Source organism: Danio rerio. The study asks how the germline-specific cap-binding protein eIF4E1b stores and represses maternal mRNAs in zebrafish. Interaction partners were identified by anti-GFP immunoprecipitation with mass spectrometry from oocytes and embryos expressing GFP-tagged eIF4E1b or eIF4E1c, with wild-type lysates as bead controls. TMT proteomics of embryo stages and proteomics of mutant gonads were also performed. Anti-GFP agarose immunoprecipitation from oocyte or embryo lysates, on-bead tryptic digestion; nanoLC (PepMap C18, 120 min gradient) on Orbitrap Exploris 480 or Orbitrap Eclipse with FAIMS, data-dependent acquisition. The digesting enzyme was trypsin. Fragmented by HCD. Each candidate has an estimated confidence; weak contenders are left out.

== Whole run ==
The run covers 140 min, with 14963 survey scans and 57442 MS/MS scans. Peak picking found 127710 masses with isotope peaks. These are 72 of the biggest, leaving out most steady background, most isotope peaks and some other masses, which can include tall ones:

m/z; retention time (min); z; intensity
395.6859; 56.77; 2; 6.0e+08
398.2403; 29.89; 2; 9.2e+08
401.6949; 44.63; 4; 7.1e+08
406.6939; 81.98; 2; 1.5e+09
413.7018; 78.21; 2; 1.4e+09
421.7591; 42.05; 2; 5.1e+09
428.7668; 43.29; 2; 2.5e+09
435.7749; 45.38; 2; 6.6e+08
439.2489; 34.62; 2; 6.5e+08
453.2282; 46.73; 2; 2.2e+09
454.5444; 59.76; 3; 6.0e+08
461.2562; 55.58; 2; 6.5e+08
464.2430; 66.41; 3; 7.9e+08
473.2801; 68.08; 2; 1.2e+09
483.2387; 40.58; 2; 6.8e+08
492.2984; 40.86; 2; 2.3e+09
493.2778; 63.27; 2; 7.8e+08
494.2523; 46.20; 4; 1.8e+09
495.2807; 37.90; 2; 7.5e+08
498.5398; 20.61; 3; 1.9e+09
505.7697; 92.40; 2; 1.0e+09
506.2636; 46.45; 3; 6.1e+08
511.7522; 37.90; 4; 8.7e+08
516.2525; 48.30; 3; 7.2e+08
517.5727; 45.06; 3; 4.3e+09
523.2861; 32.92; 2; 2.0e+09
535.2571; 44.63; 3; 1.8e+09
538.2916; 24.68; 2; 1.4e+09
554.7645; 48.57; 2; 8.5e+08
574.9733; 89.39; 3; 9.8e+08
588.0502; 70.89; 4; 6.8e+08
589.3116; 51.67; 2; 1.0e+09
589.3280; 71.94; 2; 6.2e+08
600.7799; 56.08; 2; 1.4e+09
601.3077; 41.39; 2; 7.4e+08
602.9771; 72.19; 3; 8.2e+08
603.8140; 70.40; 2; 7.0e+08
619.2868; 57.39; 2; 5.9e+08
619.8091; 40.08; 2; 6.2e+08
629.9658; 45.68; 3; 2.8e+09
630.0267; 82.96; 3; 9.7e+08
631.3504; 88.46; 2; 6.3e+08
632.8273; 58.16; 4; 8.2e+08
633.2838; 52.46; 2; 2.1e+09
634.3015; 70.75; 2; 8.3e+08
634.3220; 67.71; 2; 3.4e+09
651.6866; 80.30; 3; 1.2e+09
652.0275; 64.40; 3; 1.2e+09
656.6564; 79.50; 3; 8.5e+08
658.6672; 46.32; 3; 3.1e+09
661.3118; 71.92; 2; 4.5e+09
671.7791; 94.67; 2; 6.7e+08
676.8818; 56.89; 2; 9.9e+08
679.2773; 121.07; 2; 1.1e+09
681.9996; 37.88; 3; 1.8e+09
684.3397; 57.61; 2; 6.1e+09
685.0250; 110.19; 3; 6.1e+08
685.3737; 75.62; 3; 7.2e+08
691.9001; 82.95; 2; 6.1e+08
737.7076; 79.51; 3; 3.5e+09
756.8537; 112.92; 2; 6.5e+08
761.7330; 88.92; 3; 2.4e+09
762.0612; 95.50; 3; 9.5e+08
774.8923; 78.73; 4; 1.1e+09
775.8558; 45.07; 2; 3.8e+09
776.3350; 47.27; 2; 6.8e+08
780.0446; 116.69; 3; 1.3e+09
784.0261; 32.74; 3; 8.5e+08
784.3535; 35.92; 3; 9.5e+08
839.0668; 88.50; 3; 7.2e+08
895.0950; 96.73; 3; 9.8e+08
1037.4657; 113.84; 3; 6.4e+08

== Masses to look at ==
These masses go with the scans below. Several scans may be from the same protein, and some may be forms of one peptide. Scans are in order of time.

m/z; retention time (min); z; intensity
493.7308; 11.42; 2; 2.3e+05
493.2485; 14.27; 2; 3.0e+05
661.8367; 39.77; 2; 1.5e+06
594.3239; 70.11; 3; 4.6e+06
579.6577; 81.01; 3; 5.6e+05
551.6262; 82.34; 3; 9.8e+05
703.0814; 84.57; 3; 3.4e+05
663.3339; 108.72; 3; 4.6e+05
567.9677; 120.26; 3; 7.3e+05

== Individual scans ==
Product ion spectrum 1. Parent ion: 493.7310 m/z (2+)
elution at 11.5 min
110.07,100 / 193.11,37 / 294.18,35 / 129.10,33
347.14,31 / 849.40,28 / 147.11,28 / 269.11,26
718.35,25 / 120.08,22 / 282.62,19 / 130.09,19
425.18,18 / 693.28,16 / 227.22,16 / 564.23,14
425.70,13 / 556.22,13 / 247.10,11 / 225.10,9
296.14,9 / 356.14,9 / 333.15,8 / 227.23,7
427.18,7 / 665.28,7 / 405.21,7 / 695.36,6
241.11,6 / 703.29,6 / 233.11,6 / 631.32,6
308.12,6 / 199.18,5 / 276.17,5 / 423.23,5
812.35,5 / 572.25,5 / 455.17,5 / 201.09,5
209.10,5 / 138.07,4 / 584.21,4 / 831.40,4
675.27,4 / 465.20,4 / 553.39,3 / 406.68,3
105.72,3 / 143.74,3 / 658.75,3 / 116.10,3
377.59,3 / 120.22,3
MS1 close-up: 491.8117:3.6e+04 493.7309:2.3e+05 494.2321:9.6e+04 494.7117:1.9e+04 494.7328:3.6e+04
Hits:
1) HMSHAEFK (very high, 99%)
Identified fragments:
y1 147.11
y2 294.18
y3 423.23
y5 631.32
y6 718.35
y7 849.40
b2 269.11
b3 356.14
b4(2+) 247.10
b5 564.23
b5(2+) 282.62
b6 693.28
b6(2+) 347.14
y1-H2O 129.10
y1-NH3 130.09
y2-H2O 276.17
y3-H2O 405.21
b6-H2O 675.27
a2 241.11
a6 665.28
int AE 201.09
int HA 209.10
int SH 225.10
int SHA 296.14
int SHAE 425.18
int MSHA 427.18
imm. H 110.07
imm. F 120.08

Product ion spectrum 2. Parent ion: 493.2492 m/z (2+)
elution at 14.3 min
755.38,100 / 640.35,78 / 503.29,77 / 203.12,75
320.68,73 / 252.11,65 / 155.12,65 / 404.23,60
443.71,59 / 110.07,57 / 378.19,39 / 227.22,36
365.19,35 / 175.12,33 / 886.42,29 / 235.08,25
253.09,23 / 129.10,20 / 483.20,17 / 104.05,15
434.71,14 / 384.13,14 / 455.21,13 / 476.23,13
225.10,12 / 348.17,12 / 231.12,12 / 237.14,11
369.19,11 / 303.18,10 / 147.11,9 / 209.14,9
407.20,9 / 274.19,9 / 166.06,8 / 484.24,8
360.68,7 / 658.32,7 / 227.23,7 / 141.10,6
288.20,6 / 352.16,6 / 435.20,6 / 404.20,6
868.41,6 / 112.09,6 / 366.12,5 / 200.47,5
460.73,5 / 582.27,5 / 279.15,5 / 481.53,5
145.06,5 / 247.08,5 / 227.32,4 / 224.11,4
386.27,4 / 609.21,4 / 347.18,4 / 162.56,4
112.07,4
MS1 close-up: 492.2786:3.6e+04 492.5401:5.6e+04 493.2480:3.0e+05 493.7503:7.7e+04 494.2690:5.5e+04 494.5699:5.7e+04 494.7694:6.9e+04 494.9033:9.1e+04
Hits:
1) VMDHVTQR (very high, 99%)
Identified fragments:
y1 175.12
y2 303.18
y3 404.23
y4 503.29
y5 640.35
y5(2+) 320.68
y6 755.38
y6(2+) 378.19
y7 886.42
y7(2+) 443.71
b2 231.12
b4 483.20
b5 582.27
y6-H2O(2+) 369.19
y7-H2O 868.41
y7-H2O(2+) 434.71
y7-NH3(2+) 435.20
a2 203.12
a4 455.21
precursor-H2O(2+) 484.24
int HV-CO 209.14
int DH-CO 225.10
int HV 237.14
int MD 247.08
int DH 253.09
int DHV 352.16
int MDH 384.13
imm. M 104.05
imm. H 110.07
imm. R-NH3 112.09

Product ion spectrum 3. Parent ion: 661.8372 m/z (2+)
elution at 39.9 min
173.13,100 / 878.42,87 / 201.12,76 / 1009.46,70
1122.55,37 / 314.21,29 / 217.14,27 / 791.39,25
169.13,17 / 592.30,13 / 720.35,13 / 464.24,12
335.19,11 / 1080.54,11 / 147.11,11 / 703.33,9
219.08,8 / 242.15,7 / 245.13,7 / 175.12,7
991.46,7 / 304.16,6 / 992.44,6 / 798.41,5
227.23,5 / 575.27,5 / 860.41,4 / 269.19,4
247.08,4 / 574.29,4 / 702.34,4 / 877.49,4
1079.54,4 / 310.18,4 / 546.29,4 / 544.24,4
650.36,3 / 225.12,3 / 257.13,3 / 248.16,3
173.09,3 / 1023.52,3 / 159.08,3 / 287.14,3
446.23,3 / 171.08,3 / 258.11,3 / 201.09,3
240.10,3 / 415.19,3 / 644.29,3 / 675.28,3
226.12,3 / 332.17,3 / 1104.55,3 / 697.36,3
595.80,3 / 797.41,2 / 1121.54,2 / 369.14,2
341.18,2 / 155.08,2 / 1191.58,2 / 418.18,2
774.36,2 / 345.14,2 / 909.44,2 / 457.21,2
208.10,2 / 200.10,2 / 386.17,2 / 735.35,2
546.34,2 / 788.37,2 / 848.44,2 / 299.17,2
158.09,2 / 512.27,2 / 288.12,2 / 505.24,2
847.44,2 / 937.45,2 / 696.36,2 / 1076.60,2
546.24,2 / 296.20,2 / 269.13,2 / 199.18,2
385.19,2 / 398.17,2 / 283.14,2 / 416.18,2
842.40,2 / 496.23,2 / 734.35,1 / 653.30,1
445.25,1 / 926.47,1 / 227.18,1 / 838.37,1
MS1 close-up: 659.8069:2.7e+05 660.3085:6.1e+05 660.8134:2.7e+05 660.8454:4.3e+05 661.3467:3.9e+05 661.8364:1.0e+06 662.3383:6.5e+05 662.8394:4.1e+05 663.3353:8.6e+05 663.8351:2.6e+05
Hits:
1) SIIMSAQQESTK (very high, 99%)
Identified fragments:
y1 147.11
y2 248.16
y3 335.19
y4 464.24
y5 592.30
y6 720.35
y7 791.39
y8 878.42
y9 1009.46
y9(2+) 505.24
y10 1122.55
b2 201.12
b3 314.21
b4 445.25
y4-H2O 446.23
y5-H2O 574.29
y5-NH3 575.27
y6-H2O 702.34
y6-NH3 703.33
y7-NH3 774.36
y8-H2O 860.41
y9-H2O 991.46
y9-NH3 992.44
y9-H2O(2+) 496.23
y10-H2O 1104.55
b3-H2O 296.20
a2 173.13
int SA 159.08
int II-CO 199.18
int AQ 200.10
int IM-CO 217.14
int MS 219.08
int II 227.18
int QE-H2O 240.10
int IM 245.13
int QQ 257.13
int QE 258.11
int SAQ-H2O 269.13
int SAQ 287.14
int IMS 332.17
int QES 345.14
int QQE 386.17
int SAQQ 415.19
int MSAQ 418.18
int AQQE 457.21

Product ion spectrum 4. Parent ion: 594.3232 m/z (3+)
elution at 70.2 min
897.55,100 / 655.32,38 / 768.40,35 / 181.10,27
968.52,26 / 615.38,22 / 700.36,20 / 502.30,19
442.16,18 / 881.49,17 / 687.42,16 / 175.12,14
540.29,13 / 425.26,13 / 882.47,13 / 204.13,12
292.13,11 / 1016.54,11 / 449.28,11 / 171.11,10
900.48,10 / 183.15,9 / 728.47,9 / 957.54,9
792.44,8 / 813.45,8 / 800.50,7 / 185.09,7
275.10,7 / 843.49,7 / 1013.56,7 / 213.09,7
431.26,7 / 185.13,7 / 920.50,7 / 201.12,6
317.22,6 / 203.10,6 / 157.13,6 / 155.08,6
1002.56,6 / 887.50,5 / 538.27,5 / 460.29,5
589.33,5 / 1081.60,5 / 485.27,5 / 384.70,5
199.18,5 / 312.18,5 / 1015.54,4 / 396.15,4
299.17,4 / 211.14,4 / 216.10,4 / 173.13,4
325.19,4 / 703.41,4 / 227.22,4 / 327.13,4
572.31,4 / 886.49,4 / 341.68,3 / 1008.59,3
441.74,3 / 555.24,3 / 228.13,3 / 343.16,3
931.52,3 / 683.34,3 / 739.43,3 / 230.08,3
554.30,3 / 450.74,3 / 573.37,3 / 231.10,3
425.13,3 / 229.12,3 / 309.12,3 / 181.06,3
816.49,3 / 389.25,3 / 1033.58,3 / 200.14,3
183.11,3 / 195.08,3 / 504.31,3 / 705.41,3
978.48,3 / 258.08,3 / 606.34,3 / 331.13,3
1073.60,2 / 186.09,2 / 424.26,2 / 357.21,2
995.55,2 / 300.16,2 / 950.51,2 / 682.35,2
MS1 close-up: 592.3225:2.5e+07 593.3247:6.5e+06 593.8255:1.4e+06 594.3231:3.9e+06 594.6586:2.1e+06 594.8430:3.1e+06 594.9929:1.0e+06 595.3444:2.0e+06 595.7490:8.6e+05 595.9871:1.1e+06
Hits:
1) KLDAGSQLSLIDDLHR (very high, 99%)
Identified fragments:
y1 175.12
y2 312.18
y3 425.26
y4 540.29
y5 655.32
y6 768.40
y6(2+) 384.70
y7 881.49
y8 968.52
y9 1081.60
b3 357.21
b5 485.27
b7 700.36
b8 813.45
b9 900.48
b9(2+) 450.74
b10 1013.56
y8-H2O 950.51
b6-H2O 554.30
b7-H2O 682.35
b7-NH3 683.34
b7-H2O(2+) 341.68
b9-H2O 882.47
b9-H2O(2+) 441.74
b10-H2O 995.55
int AGS 216.10
int LDA 300.16
int DAGS 331.13
Likely also present: YQPLNIATIR/2 at m/z 594.84, with b2 292.13, y3 389.25, y4 460.29, y5 573.37, y6 687.42, y7 800.50, y8 897.55

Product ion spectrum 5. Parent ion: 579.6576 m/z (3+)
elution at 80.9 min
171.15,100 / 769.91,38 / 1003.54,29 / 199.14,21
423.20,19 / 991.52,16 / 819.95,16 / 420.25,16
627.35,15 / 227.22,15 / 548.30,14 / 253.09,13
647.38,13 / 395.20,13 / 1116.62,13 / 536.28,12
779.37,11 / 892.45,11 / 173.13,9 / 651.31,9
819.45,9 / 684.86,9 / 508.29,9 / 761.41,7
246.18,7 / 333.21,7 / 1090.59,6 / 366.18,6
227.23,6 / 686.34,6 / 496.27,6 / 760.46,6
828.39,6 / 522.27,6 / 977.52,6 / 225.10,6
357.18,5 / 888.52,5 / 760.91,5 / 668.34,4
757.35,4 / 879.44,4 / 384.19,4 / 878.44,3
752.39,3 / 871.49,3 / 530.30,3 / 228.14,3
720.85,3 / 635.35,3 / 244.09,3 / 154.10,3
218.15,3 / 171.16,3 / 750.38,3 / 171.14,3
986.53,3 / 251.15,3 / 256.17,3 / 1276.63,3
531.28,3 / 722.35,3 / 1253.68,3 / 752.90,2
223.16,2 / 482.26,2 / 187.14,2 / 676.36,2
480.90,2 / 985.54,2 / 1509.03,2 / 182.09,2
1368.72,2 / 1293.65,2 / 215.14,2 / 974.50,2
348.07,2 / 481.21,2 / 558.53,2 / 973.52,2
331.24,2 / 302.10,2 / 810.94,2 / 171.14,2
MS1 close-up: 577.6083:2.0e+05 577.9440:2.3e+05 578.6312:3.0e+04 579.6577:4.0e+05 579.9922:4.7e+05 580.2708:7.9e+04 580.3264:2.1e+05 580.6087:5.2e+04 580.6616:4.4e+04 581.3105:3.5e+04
Hits:
1) VVGIDHIDQLVQSSVK (very high, 99%)
Identified fragments:
y2 246.18
y3 333.21
y4 420.25
y5 548.30
y6 647.38
y7 760.46
y8 888.52
y9 1003.54
y10 1116.62
y11 1253.68
y11(2+) 627.35
y12 1368.72
y12(2+) 684.86
y14(2+) 769.91
y15(2+) 819.45
b2 199.14
b3 256.17
b9 977.52
b10 1090.59
y5-H2O 530.30
y5-NH3 531.28
y8-NH3 871.49
y9-H2O 985.54
y9-NH3 986.53
y14-H2O(2+) 760.91
y14-NH3(2+) 761.41
y15-NH3(2+) 810.94
a2 171.15
int HI-CO 223.16
int DH-CO 225.10
int VQ 228.14
int DQ 244.09
int HI 251.15
int DH 253.09
int IDQ 357.18
int IDH 366.18
int GIDH 423.20
int DHID 481.21
y15(2+) iso1 819.95

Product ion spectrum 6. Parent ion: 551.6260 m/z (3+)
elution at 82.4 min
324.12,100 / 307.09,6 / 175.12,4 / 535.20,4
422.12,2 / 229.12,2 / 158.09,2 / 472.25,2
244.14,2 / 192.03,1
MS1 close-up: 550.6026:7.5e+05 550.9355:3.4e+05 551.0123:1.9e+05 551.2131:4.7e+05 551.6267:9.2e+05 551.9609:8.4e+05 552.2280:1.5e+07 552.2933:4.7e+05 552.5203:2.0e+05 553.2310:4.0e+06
Hits:
1) LDAGSQLSLIDDLHR (very low, 35%)
2) none of these (moderate, 65%)
Identified fragments:
y1 175.12
b2 229.12
y1-NH3 158.09

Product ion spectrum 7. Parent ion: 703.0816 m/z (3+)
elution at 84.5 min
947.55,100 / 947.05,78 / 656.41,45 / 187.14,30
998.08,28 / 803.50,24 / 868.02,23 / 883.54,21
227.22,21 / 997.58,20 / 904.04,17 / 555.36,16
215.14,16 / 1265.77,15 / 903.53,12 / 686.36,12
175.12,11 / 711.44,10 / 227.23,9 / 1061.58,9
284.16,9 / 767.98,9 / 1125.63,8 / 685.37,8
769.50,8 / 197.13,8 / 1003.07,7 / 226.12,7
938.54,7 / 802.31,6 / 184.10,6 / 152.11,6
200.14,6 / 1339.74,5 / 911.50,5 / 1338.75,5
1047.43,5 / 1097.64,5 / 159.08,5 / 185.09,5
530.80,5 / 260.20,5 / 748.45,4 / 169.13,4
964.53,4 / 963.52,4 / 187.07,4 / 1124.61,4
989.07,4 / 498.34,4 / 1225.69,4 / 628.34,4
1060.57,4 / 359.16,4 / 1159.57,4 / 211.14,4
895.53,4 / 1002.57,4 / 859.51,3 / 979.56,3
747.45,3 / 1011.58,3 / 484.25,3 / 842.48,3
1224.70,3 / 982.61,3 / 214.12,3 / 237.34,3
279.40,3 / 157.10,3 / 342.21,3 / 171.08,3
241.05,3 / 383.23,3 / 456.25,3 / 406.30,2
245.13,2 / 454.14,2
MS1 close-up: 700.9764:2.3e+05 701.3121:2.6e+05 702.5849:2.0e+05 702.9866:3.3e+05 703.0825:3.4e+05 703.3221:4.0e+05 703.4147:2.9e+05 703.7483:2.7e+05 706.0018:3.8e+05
Hits:
1) LTSAEALRPSVVNITGPLIR (very high, 99%)
Identified fragments:
y1 175.12
y4 498.34
y5 555.36
y6 656.41
y7 769.50
y8 883.54
y9 982.61
y12 1265.77
y13(2+) 711.44
y14(2+) 767.98
y15(2+) 803.50
y16(2+) 868.02
y17(2+) 903.53
y18(2+) 947.05
y19(2+) 997.58
b2 215.14
b8 842.48
b11 1125.63
b12 1224.70
b13 1338.75
y16-NH3(2+) 859.51
y18-NH3(2+) 938.54
y19-NH3(2+) 989.07
b2-H2O 197.13
b3-H2O 284.16
a2 187.14
a11 1097.64
int PS-CO 157.10
int SA 159.08
int PS 185.09
int PL 211.14
int VN 214.12
int SAEA 359.16
int PSVV 383.23
y17(2+) iso1 904.04
y18(2+) iso1 947.55
y19(2+) iso1 998.08
b13 iso1 1339.74

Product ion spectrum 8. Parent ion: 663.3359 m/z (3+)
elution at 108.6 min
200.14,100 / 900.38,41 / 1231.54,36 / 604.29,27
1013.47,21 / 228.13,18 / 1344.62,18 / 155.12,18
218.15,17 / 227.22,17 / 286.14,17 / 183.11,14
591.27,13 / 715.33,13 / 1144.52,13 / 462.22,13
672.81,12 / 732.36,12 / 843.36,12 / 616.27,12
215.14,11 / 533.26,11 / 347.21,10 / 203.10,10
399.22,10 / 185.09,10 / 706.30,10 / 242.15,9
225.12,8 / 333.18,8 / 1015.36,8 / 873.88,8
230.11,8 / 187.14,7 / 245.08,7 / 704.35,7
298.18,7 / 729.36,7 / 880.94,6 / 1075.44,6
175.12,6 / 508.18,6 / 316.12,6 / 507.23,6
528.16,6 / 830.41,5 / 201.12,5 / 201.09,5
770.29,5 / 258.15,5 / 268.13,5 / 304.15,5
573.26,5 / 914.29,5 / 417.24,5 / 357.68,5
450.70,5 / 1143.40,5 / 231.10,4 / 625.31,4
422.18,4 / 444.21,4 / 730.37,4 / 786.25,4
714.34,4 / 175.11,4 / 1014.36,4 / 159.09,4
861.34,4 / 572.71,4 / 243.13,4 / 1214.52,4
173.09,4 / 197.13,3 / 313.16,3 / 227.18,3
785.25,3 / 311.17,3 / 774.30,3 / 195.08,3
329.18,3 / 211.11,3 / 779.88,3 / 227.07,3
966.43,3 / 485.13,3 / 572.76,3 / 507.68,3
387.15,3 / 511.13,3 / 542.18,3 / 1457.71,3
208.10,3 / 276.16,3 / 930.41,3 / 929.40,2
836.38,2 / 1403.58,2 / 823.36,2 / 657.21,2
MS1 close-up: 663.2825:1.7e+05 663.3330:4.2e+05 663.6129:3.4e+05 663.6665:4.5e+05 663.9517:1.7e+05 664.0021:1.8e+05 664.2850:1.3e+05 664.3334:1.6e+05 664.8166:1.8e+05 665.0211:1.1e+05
Hits:
1) NITTTLLSMLGHDEDATR (high, 90%)
Identified fragments:
y1 175.12
y3 347.21
y5 591.27
y6 706.30
y7 843.36
y7(2+) 422.18
y8 900.38
y8(2+) 450.70
y9 1013.47
y9(2+) 507.23
y10(2+) 572.76
y11 1231.54
y11(2+) 616.27
y12 1344.62
y12(2+) 672.81
y13 1457.71
y13(2+) 729.36
y14(2+) 779.88
y15(2+) 830.41
y16(2+) 880.94
b2 228.13
b3 329.18
y5-H2O 573.26
y11-NH3 1214.52
b2-NH3 211.11
b3-H2O 311.17
a2 200.14
int AT 173.09
int TT-CO 175.11
int LS-H2O 183.11
int TT-H2O 185.09
int IT-CO 187.14
int IT-H2O 197.13
int LS 201.12
int TT 203.10
int IT 215.14
int DE-H2O 227.07
int LL 227.18
int DE 245.08
int TTT-H2O 286.14
int TTT 304.15
int EDA 316.12
int ITTT 417.24

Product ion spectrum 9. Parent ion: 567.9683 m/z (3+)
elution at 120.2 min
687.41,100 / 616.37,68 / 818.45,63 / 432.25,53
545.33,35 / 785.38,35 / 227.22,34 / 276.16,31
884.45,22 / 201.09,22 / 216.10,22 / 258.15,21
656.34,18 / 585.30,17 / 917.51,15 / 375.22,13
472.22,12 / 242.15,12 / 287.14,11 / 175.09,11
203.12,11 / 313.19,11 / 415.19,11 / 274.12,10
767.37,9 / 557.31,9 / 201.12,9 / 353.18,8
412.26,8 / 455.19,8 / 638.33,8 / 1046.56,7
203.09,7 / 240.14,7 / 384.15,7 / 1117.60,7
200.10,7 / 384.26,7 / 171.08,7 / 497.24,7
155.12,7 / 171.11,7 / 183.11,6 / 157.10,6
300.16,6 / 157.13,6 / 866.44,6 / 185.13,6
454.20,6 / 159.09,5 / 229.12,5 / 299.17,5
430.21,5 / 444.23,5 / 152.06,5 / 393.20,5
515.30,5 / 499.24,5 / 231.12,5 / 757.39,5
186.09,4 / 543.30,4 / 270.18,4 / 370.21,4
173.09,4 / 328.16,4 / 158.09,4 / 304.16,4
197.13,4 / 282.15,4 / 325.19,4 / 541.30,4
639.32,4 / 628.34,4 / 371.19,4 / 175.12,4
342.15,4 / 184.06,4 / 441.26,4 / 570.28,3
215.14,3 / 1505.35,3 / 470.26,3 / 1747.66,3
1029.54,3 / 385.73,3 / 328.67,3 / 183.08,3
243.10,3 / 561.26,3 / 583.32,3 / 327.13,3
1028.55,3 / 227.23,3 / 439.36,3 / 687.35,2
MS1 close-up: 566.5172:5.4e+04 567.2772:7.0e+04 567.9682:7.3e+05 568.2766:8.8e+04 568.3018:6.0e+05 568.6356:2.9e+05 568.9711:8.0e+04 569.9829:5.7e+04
Hits:
1) SGAAQGLAEVMAALGVEK (very high, 99%)
Identified fragments:
y2 276.16
y3 375.22
y4 432.25
y5 545.33
y6 616.37
y7 687.41
y8 818.45
y9 917.51
y10 1046.56
y11 1117.60
b3 216.10
b4 287.14
b5 415.19
b6 472.22
b7 585.30
b8 656.34
b9 785.38
b10 884.45
y2-H2O 258.15
y10-H2O 1028.55
b6-H2O 454.20
b6-NH3 455.19
b8-H2O 638.33
b8-NH3 639.32
b9-H2O 767.37
b10-H2O 866.44
a7 557.31
a8 628.34
a9 757.39
int GV 157.10
int LA-CO 157.13
int QG-CO 158.09
int GL 171.11
int AE-CO 173.09
int MA-CO 175.09
int AE-H2O 183.08
int LA 185.13
int QG 186.09
int AQ 200.10
int AE 201.09
int EV-CO 201.12
int MA 203.09
int VM-CO 203.12
int EV 229.12
int VM 231.12
int GLA 242.15
int LGV 270.18
int MAA 274.12
int AEV-H2O 282.15
int QGL 299.17
int AEV 300.16
int AALG 313.19
int GAAQ 328.16
int AQGL 370.21
int GLAE 371.19

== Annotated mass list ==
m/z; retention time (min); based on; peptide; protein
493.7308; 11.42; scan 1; HMSHAEFK; gcn1
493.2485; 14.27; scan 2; VMDHVTQR; gcn1
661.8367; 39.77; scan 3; SIIMSAQQESTK; gcn1
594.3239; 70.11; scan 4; KLDAGSQLSLIDDLHR; gcn1
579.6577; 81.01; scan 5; VVGIDHIDQLVQSSVK; pcmtl
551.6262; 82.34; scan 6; LDAGSQLSLIDDLHR (only a guess); gcn1, if the peptide is right
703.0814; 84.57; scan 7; LTSAEALRPSVVNITGPLIR; gcn1
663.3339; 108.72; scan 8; NITTTLLSMLGHDEDATR; gcn1
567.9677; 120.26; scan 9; SGAAQGLAEVMAALGVEK; gcn1

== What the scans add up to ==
- Scans 1, 2, 3, 4, 7, 8 and 9: 7 peptides of Stalled ribosome sensor GCN1 (gcn1, A0AC58G8S1). These scans cover residues 254-261, 744-751, 779-790, 1710-1727, 2218-2233, 2289-2308 and 2422-2439 of its 2669 residues. Scan 6 may belong here too.